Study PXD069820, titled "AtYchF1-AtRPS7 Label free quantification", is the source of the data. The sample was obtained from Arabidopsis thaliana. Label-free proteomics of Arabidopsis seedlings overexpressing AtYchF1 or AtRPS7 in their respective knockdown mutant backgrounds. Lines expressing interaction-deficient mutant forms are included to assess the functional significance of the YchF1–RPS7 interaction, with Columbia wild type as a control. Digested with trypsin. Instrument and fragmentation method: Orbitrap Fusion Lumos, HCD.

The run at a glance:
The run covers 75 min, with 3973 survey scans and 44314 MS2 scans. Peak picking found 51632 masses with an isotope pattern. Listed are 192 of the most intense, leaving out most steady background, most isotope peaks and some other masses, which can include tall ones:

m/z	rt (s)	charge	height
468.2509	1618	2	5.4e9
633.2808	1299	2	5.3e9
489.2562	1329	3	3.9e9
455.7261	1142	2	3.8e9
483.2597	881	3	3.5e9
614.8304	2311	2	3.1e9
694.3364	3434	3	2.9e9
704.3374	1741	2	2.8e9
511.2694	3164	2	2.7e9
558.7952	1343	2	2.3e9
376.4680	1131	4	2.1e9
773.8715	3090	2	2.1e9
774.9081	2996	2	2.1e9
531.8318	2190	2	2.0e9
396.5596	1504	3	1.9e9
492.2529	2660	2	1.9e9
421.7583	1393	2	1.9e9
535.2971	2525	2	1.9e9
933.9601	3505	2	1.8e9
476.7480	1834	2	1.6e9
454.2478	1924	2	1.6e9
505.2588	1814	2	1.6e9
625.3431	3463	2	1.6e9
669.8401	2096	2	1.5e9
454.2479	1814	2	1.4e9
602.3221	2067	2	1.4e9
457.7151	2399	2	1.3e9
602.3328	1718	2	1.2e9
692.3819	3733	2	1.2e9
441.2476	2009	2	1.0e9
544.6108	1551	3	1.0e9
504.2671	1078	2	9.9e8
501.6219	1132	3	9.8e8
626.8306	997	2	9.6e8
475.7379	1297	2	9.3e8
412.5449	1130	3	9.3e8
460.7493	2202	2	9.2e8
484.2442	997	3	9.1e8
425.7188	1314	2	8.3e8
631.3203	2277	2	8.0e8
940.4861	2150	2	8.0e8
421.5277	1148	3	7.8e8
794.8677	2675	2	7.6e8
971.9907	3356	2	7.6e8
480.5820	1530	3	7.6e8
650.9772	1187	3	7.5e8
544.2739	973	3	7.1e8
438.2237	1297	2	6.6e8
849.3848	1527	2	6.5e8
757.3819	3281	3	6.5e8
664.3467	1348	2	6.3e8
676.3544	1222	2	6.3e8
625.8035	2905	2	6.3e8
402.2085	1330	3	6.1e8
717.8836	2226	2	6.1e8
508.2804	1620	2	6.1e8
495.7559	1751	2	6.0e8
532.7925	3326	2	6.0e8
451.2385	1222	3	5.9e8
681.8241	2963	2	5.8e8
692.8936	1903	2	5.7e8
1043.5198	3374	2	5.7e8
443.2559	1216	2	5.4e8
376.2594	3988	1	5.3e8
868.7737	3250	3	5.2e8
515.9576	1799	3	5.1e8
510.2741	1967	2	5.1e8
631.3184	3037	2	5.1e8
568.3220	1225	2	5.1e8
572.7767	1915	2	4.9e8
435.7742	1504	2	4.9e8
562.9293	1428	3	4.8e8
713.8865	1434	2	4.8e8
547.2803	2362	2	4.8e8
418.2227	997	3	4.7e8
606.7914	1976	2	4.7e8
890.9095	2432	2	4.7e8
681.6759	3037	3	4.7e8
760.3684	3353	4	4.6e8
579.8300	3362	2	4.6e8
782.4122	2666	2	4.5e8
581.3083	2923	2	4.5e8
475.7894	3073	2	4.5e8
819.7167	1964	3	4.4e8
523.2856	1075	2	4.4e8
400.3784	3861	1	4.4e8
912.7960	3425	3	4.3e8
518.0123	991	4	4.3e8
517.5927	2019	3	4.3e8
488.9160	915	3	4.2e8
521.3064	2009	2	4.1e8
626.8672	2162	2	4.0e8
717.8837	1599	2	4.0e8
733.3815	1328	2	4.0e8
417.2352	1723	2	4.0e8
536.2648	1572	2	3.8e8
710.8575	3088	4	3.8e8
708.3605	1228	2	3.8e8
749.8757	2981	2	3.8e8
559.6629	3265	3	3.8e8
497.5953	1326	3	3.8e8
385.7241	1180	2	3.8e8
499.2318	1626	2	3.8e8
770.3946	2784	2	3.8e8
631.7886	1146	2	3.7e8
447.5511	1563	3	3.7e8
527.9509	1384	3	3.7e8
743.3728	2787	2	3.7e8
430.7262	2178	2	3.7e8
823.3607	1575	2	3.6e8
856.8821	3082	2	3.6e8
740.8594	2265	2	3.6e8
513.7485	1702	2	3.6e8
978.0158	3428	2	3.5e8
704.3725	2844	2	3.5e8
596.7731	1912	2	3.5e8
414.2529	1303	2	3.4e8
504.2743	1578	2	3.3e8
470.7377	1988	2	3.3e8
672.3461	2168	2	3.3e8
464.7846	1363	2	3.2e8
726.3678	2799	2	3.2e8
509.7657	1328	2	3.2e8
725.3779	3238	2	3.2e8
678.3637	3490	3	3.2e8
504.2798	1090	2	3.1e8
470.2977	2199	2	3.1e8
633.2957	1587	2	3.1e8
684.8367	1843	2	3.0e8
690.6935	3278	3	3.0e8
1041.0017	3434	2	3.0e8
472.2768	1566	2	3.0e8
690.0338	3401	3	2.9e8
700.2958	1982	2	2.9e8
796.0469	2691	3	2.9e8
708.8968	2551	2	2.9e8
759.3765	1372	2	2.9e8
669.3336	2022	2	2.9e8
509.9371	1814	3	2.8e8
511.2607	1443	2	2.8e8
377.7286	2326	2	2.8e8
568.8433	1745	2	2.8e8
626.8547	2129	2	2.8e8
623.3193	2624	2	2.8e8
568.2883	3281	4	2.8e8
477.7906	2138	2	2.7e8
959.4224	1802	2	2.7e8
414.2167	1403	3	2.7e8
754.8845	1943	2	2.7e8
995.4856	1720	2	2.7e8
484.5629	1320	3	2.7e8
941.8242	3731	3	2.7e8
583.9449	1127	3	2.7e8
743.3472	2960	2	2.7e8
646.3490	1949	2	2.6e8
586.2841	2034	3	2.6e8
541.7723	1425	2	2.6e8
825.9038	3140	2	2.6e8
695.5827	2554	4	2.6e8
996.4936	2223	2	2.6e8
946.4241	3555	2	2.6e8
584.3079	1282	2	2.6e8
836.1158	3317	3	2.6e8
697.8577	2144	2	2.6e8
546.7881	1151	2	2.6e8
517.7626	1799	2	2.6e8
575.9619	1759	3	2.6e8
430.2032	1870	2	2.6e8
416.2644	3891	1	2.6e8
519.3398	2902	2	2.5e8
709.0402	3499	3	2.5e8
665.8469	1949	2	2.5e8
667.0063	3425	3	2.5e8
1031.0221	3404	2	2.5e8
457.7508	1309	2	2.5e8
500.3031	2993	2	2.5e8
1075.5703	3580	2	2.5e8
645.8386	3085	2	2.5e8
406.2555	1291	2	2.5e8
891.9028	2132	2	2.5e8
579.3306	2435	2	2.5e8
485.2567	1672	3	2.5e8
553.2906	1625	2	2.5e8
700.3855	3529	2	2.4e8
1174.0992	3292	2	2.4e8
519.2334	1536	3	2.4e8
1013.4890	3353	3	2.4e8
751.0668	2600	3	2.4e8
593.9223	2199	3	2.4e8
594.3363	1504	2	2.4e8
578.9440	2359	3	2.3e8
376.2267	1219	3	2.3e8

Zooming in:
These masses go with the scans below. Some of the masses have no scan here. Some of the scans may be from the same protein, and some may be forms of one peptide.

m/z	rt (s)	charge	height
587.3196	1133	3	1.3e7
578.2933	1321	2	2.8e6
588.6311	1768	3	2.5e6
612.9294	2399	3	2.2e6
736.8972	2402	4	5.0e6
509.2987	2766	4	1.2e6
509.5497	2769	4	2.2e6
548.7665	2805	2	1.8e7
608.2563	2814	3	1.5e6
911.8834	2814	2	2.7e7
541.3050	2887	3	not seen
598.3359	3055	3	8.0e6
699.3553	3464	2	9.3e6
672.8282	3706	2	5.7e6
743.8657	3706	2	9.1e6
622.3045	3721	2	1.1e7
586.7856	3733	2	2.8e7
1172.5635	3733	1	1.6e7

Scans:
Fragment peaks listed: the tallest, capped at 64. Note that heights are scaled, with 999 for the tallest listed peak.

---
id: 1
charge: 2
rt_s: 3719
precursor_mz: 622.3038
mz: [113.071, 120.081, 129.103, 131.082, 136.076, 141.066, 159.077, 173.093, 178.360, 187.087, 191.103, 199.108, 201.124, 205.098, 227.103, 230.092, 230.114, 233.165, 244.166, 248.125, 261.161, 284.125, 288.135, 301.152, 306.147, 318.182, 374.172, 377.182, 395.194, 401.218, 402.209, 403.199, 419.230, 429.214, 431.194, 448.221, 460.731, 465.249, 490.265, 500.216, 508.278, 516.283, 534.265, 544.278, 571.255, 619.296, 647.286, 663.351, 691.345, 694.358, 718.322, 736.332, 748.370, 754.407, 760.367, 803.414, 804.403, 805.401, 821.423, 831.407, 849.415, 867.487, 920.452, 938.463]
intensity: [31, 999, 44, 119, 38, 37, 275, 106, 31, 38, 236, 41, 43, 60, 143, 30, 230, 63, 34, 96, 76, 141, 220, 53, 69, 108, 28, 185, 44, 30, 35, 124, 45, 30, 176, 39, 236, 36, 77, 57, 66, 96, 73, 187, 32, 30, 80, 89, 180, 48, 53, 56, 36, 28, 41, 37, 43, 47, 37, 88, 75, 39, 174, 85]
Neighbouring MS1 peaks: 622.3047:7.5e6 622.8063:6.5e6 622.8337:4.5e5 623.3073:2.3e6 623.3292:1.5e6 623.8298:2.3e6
Fragment assignments:
191.10 → y2 +TA
248.13 → y3 +G
395.19 → y4 +F
508.28 → y5 +L
938.46 → y9
159.08 → b2 +AS
306.15 → b3 +F
403.20 → b4 +P
736.33 → b7 +EGF
849.42 → b8 +L
173.09 → y2-H2O
230.11 → y3-H2O
377.18 → y4-H2O
490.27 → y5-H2O
694.36 → y7-H2O
920.45 → y9-H2O
141.07 → b2-H2O
288.14 → b3-H2O
571.26 → b6-H2O
718.32 → b7-H2O
831.41 → b8-H2O
131.08 → a2
821.42 → a8
199.11 → int. PE-CO
205.10 → int. GF
227.10 → int. PE
233.17 → int. FL-CO
261.16 → int. FL
284.13 → int. PEG
318.18 → int. GFL
374.17 → int. FPE
419.23 → int. LFGT
431.19 → int. FPEG
465.25 → int. GFLF
544.28 → int. PEGFL
691.35 → int. PEGFLF
120.08 → imm(F)
Assignment: ASFPEGFLFGTA
Confidence: secure
From: Beta-glucosidase 23 (BGLU23, Q9SR37)

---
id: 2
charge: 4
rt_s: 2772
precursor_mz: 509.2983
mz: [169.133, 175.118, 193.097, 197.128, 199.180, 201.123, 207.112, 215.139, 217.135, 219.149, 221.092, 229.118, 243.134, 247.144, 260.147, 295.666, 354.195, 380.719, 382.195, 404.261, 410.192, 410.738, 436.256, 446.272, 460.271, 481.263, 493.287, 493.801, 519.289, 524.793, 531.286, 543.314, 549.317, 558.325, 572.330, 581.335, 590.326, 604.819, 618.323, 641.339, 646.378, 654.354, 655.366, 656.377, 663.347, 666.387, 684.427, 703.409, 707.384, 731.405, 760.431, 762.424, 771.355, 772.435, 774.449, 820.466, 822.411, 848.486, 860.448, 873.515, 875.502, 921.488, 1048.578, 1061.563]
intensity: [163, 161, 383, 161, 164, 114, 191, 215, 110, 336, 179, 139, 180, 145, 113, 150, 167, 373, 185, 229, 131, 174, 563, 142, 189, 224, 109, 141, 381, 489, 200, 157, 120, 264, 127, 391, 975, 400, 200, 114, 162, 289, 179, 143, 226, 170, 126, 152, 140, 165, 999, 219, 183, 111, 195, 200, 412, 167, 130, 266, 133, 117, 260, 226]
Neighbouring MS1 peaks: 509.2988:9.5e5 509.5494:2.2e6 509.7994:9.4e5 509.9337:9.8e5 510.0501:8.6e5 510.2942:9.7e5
Fragment assignments:
175.12 → y1 +R
404.26 → y3 +TK
519.29 → y4 +D
260.15 → y4^2
590.33 → y5 +A
295.67 → y5^2
703.41 → y6 +I
760.43 → y7 +G
380.72 → y7^2
873.52 → y8 +L
493.80 → y9^2 +L
558.33 → y10^2 +E
493.29 → b4
247.14 → b4^2
707.38 → b6 +VD
354.20 → b6^2
820.47 → b7 +L
410.74 → b7^2
460.27 → b8^2 +V
1048.58 → b9 +E
524.79 → b9^2
581.34 → b10^2 +L
666.39 → b12^2 +LG
549.32 → y10-H2O^2
572.33 → b10-H2O^2
201.12 → int. DL-CO
215.14 → int. EL-CO
229.12 → int. DL
243.13 → int. EL
Assignment: LKNHVDLVELLGIADTKR
Confidence: secure
From: Serine--tRNA ligase, cytoplasmic (At5g27470, Q39230)

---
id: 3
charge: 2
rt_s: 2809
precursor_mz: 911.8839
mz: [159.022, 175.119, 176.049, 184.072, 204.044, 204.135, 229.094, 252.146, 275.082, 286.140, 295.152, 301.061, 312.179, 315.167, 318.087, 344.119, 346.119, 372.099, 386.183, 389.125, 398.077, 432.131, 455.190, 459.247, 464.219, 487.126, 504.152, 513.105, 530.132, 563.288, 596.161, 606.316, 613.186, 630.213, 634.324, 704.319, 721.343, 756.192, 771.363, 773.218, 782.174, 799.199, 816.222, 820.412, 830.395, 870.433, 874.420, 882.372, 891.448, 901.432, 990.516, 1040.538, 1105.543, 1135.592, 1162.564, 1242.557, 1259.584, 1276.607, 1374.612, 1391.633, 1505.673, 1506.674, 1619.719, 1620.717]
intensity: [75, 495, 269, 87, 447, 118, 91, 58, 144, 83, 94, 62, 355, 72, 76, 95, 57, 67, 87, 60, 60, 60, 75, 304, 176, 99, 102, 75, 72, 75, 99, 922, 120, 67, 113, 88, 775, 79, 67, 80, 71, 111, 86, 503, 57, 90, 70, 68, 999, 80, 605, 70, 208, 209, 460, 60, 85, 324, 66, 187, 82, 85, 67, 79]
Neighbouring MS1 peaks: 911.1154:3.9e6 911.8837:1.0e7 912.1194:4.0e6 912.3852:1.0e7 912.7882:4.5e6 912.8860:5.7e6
Fragment assignments:
175.12 → y1 +R
312.18 → y2 +H
459.25 → y3 +F
606.32 → y4 +F
721.34 → y5 +D
820.41 → y6 +V
891.45 → y7 +A
990.52 → y8 +V
1105.54 → y9 +D
1162.56 → y10 +G
1276.61 → y11 +N
1391.63 → y12 +D
1505.67 → y13 +N
1619.72 → y14 +N
204.04 → b1 +(carb)-C(cam)
318.09 → b2 +N
432.13 → b3 +N
295.15 → y2-NH3
704.32 → y5-NH3
874.42 → y7-NH3
1259.58 → y11-NH3
1374.61 → y12-NH3
301.06 → b2-NH3
530.13 → b4-NH3
816.22 → b7-NH3
176.05 → a1
229.09 → int. NN
286.14 → int. DVA
344.12 → int. NND
1506.67 → y13 isotope
1620.72 → y14 isotope
Assignment: (carb)-C(cam)NNDNGDVAVDFFHR
Confidence: probable
From: Beta-glucosidase 23 (BGLU23, Q9SR37)

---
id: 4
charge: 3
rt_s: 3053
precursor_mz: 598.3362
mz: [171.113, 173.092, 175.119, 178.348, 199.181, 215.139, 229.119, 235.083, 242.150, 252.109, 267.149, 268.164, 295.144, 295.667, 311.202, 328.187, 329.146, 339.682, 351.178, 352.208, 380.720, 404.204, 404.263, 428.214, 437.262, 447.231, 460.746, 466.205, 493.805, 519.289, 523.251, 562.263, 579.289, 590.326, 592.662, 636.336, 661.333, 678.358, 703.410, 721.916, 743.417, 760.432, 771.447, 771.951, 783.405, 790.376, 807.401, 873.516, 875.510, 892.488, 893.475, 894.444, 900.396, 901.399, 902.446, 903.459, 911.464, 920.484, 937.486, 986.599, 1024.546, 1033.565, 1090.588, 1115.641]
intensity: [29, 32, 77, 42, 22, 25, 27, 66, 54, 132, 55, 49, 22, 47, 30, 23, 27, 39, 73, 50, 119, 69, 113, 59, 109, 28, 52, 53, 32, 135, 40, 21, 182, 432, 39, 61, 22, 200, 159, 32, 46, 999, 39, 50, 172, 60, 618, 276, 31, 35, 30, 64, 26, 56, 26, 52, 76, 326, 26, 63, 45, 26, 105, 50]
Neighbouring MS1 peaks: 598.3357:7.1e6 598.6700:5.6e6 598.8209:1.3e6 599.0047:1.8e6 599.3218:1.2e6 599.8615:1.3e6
Compared with scan 2, the neutral mass is about 241.18 Da lighter. Recurring here: that scan's y4, y5, y5^2, y6, y7, y7^2, y8 and y9^2. Shifted by that mass, divided by the ion's charge: scan 2's b4 to 252.11 (b2 here), b6 to 466.21 (b4 here), b7 to 579.29 (b5 here), b8^2 to 339.68 (b6^2 here), b9 to 807.40 (b7 here).
Fragment assignments:
175.12 → y1 +R
404.26 → y3 +TK
519.29 → y4 +D
590.33 → y5 +A
295.67 → y5^2
703.41 → y6 +I
352.21 → y6^2
760.43 → y7 +G
380.72 → y7^2
873.52 → y8 +L
437.26 → y8^2
986.60 → y9 +L
493.81 → y9^2
1115.64 → y10 +E
721.92 → y13^2 +DLV
771.45 → y14^2 +V
252.11 → b2 +NH
351.18 → b3 +V
466.21 → b4 +D
579.29 → b5 +L
678.36 → b6 +V
339.68 → b6^2
807.40 → b7 +E
404.20 → b7^2
920.48 → b8 +L
460.75 → b8^2
1033.57 → b9 +L
1090.59 → b10 +G
235.08 → b2-NH3
562.26 → b5-NH3
661.33 → b6-NH3
790.38 → b7-NH3
903.46 → b8-NH3
892.49 → a8
592.66 → precursor-NH3^3
171.11 → int. LG
229.12 → int. DL
242.15 → int. GIA
328.19 → int. VDL
771.95 → y14^2 isotope
Assignment: NHVDLVELLGIADTKR
Confidence: secure
From: Serine--tRNA ligase, cytoplasmic (At5g27470, Q39230)

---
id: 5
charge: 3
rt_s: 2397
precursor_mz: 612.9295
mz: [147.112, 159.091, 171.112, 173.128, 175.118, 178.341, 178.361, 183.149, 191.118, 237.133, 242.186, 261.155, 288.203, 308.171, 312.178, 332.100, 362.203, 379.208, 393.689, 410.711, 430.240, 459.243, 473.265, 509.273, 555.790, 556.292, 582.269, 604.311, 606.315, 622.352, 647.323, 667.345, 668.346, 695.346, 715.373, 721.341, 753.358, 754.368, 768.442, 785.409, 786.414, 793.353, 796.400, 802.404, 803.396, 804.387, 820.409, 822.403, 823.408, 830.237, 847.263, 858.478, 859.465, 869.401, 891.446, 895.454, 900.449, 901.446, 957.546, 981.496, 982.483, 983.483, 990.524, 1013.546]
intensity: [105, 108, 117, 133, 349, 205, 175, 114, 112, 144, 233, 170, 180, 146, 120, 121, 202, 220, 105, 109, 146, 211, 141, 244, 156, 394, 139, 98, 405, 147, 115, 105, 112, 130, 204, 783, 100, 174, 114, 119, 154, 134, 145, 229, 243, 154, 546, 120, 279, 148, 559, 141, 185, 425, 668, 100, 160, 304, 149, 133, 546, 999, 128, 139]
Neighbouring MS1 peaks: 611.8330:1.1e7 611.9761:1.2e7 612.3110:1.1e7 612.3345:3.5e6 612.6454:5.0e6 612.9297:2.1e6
Relative to scan 3, this peptide measures about 14.01 Da heavier. Shared peaks include that scan's y1, y2, y3, y4, y5, y6, y7 and y8. Shifted by that mass: scan 3's b2 to 332.10.
Fragment assignments:
175.12 → y1 +R
312.18 → y2 +H
459.24 → y3 +F
606.32 → y4 +F
721.34 → y5 +D
820.41 → y6 +V
410.71 → y6^2
891.45 → y7 +A
990.52 → y8 +V
332.10 → b2 +(cam)-C(cam)N
847.26 → b7
802.40 → y6-H2O
830.24 → b7-NH3
Assignment: (cam)-C(cam)NNDNGDVAVDFFHR
Confidence: favoured
From: Beta-glucosidase 23 (BGLU23, Q9SR37), if the peptide is right

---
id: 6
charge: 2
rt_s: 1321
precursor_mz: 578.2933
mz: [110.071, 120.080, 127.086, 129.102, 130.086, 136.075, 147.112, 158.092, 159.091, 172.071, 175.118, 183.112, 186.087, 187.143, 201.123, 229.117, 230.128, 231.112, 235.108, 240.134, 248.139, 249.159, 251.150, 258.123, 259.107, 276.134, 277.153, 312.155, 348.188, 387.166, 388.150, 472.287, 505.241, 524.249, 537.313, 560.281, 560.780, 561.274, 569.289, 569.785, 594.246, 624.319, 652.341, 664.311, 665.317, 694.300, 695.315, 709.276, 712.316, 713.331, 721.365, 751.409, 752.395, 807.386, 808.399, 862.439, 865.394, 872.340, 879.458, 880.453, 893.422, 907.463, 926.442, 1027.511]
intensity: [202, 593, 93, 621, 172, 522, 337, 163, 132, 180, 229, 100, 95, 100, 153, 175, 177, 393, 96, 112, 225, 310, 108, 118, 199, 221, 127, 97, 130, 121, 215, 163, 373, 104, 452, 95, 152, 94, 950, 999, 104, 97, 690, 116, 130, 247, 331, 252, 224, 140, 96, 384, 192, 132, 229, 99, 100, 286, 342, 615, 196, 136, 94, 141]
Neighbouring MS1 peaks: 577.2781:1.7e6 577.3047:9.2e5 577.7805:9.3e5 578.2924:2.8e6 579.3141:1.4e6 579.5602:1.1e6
Fragment assignments:
147.11 → y1 +K
537.31 → y4 +SFR
652.34 → y5 +D
751.41 → y6 +V
880.45 → y7 +E
1027.51 → y8 +F
276.13 → b2 +QF
505.24 → b8^2
129.10 → y1-H2O
130.09 → y1-NH3
862.44 → y7-H2O
258.12 → b2-H2O
259.11 → b2-NH3
387.17 → b3-H2O
388.15 → b3-NH3
248.14 → a2
569.29 → precursor-H2O^2
201.12 → int. EV-CO
229.12 → int. EV
235.11 → int. SF
120.08 → imm(F)
569.79 → precursor-H2O^2 isotope
Assignment: QFEVDSFRK
Confidence: secure
From: Serine--tRNA ligase, cytoplasmic (At5g27470, Q39230)

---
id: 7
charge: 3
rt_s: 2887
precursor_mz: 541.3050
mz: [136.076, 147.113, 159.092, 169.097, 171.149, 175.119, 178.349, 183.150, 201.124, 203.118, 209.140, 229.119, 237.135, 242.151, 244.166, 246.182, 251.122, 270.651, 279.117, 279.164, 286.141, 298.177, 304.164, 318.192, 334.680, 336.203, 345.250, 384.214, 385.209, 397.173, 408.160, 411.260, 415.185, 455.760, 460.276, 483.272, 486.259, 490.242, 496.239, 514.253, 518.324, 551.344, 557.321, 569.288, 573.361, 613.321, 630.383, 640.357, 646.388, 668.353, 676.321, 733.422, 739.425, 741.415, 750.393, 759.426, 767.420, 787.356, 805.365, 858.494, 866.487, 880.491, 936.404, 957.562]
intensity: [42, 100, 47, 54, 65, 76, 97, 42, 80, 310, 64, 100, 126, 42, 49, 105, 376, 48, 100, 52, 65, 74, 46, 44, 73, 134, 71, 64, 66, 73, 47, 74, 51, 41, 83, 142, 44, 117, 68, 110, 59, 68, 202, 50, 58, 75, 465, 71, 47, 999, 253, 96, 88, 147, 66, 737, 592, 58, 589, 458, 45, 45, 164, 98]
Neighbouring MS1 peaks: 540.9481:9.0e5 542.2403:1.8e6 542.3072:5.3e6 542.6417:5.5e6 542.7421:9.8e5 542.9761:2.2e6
Fragment assignments: none made
Assignment: no peptide assigned
Seems to contain ions of: FMEWWER, 2+, precursor 542.24. Ions: y1 175.12, b2 279.12, y2 304.16, b3 408.16, y3 490.24, y4 676.32, y5 805.37, y6 936.40

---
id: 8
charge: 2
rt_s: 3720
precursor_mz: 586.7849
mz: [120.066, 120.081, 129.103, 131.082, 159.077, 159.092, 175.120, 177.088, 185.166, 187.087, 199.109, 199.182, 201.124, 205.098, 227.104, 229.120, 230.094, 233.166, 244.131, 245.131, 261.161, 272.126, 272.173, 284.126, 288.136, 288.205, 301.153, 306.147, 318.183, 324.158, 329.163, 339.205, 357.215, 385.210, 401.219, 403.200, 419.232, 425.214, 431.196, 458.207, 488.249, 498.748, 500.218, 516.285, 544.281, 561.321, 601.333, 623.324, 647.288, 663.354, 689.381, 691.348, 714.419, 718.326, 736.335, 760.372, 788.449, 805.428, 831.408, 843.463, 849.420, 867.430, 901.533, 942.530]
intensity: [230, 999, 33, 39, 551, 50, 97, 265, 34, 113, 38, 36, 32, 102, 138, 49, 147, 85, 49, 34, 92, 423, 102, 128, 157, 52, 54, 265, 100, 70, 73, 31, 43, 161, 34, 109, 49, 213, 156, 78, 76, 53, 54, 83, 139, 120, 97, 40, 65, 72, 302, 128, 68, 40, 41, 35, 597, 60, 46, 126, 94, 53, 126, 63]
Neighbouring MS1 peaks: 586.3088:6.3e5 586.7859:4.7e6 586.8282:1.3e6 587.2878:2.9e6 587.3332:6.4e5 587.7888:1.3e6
Against scan 1, the neutral mass is about 71.04 Da lighter. Recurring here: that scan's b2, b3, b4, b7 and b8. Shifted by that mass: that scan's y2 to 120.07 (y1 here), y3 to 177.09 (y2 here), y4 to 324.16 (y3 here), y9 to 867.43 (y8 here).
Fragment assignments:
120.07 → y1 +T
177.09 → y2 +G
324.16 → y3 +F
867.43 → y8
159.08 → b2 +AS
306.15 → b3 +F
403.20 → b4 +P
736.34 → b7 +EGF
849.42 → b8 +L
419.23 → y4-H2O
623.32 → y6-H2O
288.14 → b3-H2O
718.33 → b7-H2O
831.41 → b8-H2O
131.08 → a2
284.13 → int. PEG
318.18 → int. GFL
431.20 → int. FPEG
544.28 → int. PEGFL
691.35 → int. PEGFLF
120.08 → imm(F)
Assignment: ASFPEGFLFGT
Confidence: secure
From: Beta-glucosidase 23 (BGLU23, Q9SR37)

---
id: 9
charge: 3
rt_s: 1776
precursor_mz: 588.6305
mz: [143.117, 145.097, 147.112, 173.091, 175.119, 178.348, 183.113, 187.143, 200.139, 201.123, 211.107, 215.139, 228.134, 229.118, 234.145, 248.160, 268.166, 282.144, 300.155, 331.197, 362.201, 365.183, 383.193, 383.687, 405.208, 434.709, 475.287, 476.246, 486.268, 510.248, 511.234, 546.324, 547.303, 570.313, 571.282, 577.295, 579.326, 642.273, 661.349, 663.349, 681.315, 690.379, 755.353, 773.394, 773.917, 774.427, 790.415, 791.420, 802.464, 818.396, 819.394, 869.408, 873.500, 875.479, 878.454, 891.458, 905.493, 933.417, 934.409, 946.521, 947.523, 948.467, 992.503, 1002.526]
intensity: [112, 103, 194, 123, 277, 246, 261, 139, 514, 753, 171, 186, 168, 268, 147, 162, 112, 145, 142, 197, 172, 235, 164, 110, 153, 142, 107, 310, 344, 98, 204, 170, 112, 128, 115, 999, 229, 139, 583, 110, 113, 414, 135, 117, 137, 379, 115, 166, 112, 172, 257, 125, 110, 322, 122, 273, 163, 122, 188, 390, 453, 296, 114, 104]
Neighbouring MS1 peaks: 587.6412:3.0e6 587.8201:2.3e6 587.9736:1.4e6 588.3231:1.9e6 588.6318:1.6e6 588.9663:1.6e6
Fragment assignments:
175.12 → y1 +R
405.21 → y3 +TE
476.25 → y4 +A
577.30 → y5 +T
690.38 → y6 +L
791.42 → y7 +T
878.45 → y8 +S
992.50 → y9 +N
818.40 → y14^2
510.25 → b4-H2O
511.23 → b4-NH3
642.27 → b5-NH3
755.35 → b6-NH3
869.41 → b7-NH3
434.71 → b7-H2O^2
Assignment: QYVHMLNSTLTATER
Confidence: secure
From: Serine--tRNA ligase, cytoplasmic (At5g27470, Q39230)
Probably co-isolated: EVATLDALQSK, 2+, precursor 587.82. Ions: y1 147.11, b2 229.12, y2 234.15, b3 300.16, y3 362.20, y4 475.29, y5 546.32, y6 661.35, y8 875.48, y9 946.52

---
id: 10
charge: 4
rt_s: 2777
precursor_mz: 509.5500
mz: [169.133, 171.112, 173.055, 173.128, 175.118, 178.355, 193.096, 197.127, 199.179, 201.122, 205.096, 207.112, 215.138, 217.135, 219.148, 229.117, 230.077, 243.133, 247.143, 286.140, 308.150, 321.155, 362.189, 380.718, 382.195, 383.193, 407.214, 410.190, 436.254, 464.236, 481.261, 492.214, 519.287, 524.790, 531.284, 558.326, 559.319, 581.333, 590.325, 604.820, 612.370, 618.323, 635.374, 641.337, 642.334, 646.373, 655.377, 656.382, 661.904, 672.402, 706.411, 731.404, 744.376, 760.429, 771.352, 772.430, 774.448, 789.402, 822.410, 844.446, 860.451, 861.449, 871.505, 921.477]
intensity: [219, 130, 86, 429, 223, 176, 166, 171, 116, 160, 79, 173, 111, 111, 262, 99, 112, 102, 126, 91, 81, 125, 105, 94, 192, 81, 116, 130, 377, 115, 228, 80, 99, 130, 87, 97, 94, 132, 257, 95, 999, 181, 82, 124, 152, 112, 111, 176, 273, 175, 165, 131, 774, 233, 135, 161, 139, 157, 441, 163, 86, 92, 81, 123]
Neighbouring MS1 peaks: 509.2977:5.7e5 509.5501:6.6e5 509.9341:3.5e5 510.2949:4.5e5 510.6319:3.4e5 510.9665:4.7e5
Fragment assignments:
175.12 → y1 +R
519.29 → y4 +DTK
590.33 → y5 +A
760.43 → y7 +GI
380.72 → y7^2
558.33 → y10^2 +ELL
247.14 → b4^2
524.79 → b9^2
581.33 → b10^2 +L
Assignment: LKNHVDLVELLGIADTKR via the M+1 peak
Confidence: probable
From: Serine--tRNA ligase, cytoplasmic (At5g27470, Q39230)

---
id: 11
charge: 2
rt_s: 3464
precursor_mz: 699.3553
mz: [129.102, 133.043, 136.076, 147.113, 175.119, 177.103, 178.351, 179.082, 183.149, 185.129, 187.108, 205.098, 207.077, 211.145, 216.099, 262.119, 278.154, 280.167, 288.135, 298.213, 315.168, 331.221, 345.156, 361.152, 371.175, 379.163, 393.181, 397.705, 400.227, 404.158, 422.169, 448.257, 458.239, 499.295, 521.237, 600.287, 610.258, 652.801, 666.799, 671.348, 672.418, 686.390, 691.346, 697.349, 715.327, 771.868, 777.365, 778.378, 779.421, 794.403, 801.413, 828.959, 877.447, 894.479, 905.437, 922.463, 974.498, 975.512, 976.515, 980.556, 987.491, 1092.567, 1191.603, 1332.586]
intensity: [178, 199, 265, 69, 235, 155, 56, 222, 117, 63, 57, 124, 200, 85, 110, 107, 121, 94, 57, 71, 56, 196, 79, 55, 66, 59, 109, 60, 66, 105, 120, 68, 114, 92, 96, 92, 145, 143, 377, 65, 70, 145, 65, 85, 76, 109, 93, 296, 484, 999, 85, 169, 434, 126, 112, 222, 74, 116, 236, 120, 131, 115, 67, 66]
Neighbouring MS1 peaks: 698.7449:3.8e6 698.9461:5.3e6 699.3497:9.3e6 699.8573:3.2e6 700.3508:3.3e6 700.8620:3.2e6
Fragment assignments:
175.12 → y1 +R
697.35 → y5
794.40 → y6 +P
397.71 → y6^2
922.46 → y7 +Q
205.10 → b2 +GF
905.44 → y7-NH3
288.14 → b3-H2O
345.16 → b4-H2O
458.24 → b5-H2O
177.10 → a2
278.15 → a3
Assignment: GFTGLQPPFFMR
Confidence: secure
From: Serine--tRNA ligase, cytoplasmic (At5g27470, Q39230)

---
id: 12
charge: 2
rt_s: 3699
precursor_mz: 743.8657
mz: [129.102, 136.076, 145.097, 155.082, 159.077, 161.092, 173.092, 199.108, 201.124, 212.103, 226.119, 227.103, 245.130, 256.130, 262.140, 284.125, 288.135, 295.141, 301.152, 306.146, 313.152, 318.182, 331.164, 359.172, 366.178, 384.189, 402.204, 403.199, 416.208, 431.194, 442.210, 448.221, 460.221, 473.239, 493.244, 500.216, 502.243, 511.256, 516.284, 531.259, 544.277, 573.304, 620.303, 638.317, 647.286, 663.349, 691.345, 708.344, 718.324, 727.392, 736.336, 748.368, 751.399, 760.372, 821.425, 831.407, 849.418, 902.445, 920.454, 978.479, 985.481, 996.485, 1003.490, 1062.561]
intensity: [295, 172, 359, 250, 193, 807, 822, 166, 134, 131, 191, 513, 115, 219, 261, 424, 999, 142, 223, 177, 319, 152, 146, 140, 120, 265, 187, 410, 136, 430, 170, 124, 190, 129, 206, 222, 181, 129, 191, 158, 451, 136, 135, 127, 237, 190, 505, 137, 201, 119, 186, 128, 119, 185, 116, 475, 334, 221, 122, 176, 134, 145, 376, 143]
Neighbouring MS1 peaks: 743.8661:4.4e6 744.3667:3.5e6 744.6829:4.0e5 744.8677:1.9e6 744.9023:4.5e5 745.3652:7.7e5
Compared with scan 1, the neutral mass is about 243.12 Da heavier. Shared peaks include that scan's b2, b3, b4, b7 and b8. Shifted by that mass: that scan's y4 to 638.32 (y7 here), y5 to 751.40 (y8 here).
Fragment assignments:
161.09 → y2 +AA
262.14 → y3 +T
638.32 → y7
751.40 → y8 +L
159.08 → b2 +AS
306.15 → b3 +F
403.20 → b4 +P
736.34 → b7 +EGF
849.42 → b8 +L
996.49 → b9 +F
473.24 → y6-H2O
620.30 → y7-H2O
288.14 → b3-H2O
718.32 → b7-H2O
831.41 → b8-H2O
978.48 → b9-H2O
821.43 → a8
284.13 → int. PEG
318.18 → int. GFL
331.16 → int. GTAT
431.19 → int. FPEG
544.28 → int. PEGFL
691.35 → int. PEGFLF
Assignment: ASFPEGFLFGTATAA
Confidence: secure
From: Beta-glucosidase 23 (BGLU23, Q9SR37)

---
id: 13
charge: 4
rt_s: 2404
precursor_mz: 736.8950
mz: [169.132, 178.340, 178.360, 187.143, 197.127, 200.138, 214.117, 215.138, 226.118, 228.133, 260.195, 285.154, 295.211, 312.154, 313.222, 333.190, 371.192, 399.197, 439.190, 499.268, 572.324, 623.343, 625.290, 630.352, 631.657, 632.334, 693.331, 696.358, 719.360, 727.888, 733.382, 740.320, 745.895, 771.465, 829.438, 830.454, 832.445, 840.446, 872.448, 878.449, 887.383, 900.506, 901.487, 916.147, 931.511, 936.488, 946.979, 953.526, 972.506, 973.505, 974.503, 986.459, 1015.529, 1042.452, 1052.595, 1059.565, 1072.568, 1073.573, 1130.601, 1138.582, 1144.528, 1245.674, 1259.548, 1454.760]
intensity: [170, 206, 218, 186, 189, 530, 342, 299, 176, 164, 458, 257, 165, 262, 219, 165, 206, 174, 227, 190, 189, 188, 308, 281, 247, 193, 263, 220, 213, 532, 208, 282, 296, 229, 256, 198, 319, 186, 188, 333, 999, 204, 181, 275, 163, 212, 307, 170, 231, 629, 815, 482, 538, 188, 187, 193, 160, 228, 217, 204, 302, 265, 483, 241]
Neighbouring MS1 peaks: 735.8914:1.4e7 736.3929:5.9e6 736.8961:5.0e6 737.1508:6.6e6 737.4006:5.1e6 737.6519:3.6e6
Fragment assignments:
260.20 → y2 +IK
771.47 → y7
900.51 → y8 +E
1015.53 → y9 +D
572.32 → y10^2 +K
1454.76 → y13 +PVD
727.89 → y13^2
878.45 → y16^2 +DSV
946.98 → y17^2 +H
631.66 → y17^3
1138.58 → y21^2
200.14 → b2 +AK
313.22 → b3 +L
840.45 → b8
953.53 → b9 +L
1052.60 → b10 +V
696.36 → b13^2 +HDS
745.90 → b14^2 +V
499.27 → y9-H2O^2
295.21 → b3-H2O
285.15 → int. QVG
312.15 → int. PVD
371.19 → int. LEQ
399.20 → int. QVGN
439.19 → int. VHDS
Assignment: AKLEQVGNLVHDSVPVDKDEANNLVIK
Confidence: probable
From: Serine--tRNA ligase, cytoplasmic (At5g27470, Q39230)

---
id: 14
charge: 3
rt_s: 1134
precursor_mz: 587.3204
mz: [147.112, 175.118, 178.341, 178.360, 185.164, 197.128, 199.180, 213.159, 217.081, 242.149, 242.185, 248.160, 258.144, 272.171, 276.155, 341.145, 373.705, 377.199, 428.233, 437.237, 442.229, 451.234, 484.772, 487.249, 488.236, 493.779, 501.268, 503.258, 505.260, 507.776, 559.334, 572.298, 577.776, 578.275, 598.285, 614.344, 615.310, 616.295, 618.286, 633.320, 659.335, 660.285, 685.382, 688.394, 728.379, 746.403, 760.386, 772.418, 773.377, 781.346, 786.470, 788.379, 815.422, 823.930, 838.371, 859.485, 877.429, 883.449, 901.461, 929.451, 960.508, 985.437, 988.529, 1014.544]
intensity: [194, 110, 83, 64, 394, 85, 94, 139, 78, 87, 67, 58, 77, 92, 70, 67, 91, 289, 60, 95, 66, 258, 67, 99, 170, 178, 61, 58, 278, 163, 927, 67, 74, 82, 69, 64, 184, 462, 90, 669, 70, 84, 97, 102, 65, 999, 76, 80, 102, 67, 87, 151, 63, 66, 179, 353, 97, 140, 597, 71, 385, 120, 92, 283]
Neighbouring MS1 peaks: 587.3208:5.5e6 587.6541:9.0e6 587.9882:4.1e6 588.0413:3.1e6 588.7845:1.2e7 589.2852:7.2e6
Fragment assignments:
147.11 → y1 +K
276.16 → y2 +E
377.20 → y3 +T
505.26 → y4 +Q
633.32 → y5 +Q
746.40 → y6 +I
373.71 → y6^2
859.49 → y7 +I
988.53 → y8 +E
823.93 → y14^2
242.19 → b2 +IK
614.34 → b5 +KED
685.38 → b6 +A
772.42 → b7 +S
901.46 → b8 +E
451.23 → b8^2
1014.54 → b9 +I
507.78 → b9^2
258.14 → y2-H2O
487.25 → y4-H2O
488.24 → y4-NH3
615.31 → y5-H2O
616.30 → y5-NH3
815.42 → y14-NH3^2
883.45 → b8-H2O
442.23 → b8-H2O^2
217.08 → int. SE
242.15 → int. IQ
501.27 → int. KKED
Assignment: IKKEDASEIIQQTEK
Confidence: secure
From: Serine--tRNA ligase, cytoplasmic (At5g27470, Q39230)

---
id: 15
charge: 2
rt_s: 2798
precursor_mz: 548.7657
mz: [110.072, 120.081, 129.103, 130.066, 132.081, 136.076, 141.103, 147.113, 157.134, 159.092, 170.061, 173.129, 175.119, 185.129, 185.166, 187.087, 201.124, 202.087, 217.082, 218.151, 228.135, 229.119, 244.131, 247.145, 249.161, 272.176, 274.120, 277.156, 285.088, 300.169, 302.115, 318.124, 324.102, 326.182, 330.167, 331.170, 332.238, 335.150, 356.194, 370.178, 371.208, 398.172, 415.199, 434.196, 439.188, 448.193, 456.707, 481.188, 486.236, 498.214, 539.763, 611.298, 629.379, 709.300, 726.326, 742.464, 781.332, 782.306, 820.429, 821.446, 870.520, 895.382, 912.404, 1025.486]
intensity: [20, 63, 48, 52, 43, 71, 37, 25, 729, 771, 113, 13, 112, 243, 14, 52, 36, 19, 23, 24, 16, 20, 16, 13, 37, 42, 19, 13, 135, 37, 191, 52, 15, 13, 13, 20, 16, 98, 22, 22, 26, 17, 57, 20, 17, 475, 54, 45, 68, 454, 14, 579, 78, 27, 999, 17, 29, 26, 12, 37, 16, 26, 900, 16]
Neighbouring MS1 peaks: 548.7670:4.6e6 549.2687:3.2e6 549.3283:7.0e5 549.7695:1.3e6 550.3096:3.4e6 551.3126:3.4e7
Fragment assignments:
175.12 → y1 +R
335.15 → y2 +C(cam)
498.21 → y3 +Y
611.30 → y4 +I
726.33 → y5 +D
912.40 → y6 +W
456.71 → y6^2
1025.49 → y7 +L
185.13 → b2 +AL
371.21 → b3 +W
486.24 → b4 +D
318.12 → y2-NH3
481.19 → y3-NH3
709.30 → y5-NH3
895.38 → y6-NH3
448.19 → y6-NH3^2
157.13 → a2
539.76 → precursor-H2O^2
201.12 → int. DI-CO
229.12 → int. DI
249.16 → int. IY-CO
272.18 → int. LW-CO
274.12 → int. WD-CO
277.16 → int. IY
300.17 → int. LW
302.12 → int. WD
324.10 → int. YC(cam)
415.20 → int. LWD
136.08 → imm(Y)
159.09 → imm(W)
Assignment: ALWDIYC(cam)R
Confidence: secure
From: Beta-glucosidase 23 (BGLU23, Q9SR37) (or a close relative)

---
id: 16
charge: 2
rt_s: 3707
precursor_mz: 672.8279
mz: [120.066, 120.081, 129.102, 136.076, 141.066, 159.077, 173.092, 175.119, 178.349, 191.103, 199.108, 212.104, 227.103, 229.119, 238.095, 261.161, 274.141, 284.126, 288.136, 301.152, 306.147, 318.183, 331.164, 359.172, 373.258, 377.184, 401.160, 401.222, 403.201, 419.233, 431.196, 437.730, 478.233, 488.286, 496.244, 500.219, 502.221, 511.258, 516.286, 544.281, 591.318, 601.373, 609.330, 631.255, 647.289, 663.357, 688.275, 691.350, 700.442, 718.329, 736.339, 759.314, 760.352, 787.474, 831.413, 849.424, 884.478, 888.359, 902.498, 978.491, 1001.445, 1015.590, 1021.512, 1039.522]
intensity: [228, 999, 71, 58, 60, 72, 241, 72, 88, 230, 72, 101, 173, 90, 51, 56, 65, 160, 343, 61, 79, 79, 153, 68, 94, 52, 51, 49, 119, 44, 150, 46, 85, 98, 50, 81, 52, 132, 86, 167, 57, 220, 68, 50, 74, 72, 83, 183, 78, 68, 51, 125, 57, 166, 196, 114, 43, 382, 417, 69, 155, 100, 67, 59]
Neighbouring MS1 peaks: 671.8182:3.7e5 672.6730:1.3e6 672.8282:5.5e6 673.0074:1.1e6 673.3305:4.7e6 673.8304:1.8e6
Relative to scan 1, this peptide measures about 101.05 Da heavier. Shared peaks include scan 1's b2, b3, b4, b7 and b8. Moved by the same mass: scan 1's y4 to 496.24 (y5 here), y5 to 609.33 (y6 here), y9 to 1039.52 (y10 here).
Fragment assignments:
120.07 → y1 +T
191.10 → y2 +A
496.24 → y5 +FGT
609.33 → y6 +L
1039.52 → y10
159.08 → b2 +AS
306.15 → b3 +F
403.20 → b4 +P
736.34 → b7 +EGF
849.42 → b8 +L
173.09 → y2-H2O
274.14 → y3-H2O
331.16 → y4-H2O
478.23 → y5-H2O
591.32 → y6-H2O
1021.51 → y10-H2O
141.07 → b2-H2O
288.14 → b3-H2O
718.33 → b7-H2O
831.41 → b8-H2O
978.49 → b9-H2O
199.11 → int. PE-CO
227.10 → int. PE
261.16 → int. FL
284.13 → int. PEG
318.18 → int. GFL
377.18 → int. FGTA
419.23 → int. LFGT
431.20 → int. FPEG
544.28 → int. PEGFL
691.35 → int. PEGFLF
120.08 → imm(F)
Assignment: ASFPEGFLFGTAT
Confidence: secure
From: Beta-glucosidase 23 (BGLU23, Q9SR37)

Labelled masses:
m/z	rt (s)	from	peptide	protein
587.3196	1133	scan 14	IKKEDASEIIQQTEK	At5g27470
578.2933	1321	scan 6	QFEVDSFRK	At5g27470
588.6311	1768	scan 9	QYVHMLNSTLTATER	At5g27470
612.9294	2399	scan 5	(cam)-C(cam)NNDNGDVAVDFFHR (uncertain)	BGLU23, if the peptide is right
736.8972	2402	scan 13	AKLEQVGNLVHDSVPVDKDEANNLVIK	At5g27470
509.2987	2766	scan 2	LKNHVDLVELLGIADTKR	At5g27470
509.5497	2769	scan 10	LKNHVDLVELLGIADTKR via the M+1 peak	At5g27470
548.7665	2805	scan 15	ALWDIYC(cam)R	BGLU23 (or a close relative)
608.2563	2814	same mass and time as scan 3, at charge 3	(carb)-C(cam)NNDNGDVAVDFFHR	BGLU23
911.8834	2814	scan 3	(carb)-C(cam)NNDNGDVAVDFFHR	BGLU23
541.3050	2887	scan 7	unknown	-
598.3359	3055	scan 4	NHVDLVELLGIADTKR	At5g27470
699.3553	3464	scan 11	GFTGLQPPFFMR	At5g27470
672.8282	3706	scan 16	ASFPEGFLFGTAT	BGLU23
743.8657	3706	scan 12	ASFPEGFLFGTATAA	BGLU23
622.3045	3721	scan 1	ASFPEGFLFGTA	BGLU23
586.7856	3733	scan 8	ASFPEGFLFGT	BGLU23
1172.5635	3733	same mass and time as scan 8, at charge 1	ASFPEGFLFGT	BGLU23

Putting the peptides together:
- Scans 1, 3, 8, 12, 15 and 16: 6 peptides of Beta-glucosidase 23 (BGLU23, Q9SR37). These scans cover residues 38-52, 67-74 and 80-94 of its 524 residues. 1 of the peptides could also come from a close relative. Scan 5 may belong here too.
- Scans 2, 4, 6, 9, 10, 11, 13 and 14: 7 peptides of Serine--tRNA ligase, cytoplasmic (At5g27470, Q39230). These scans cover residues 46-54, 68-82, 103-129, 143-160, 195-206 and 388-402 of its 451 residues.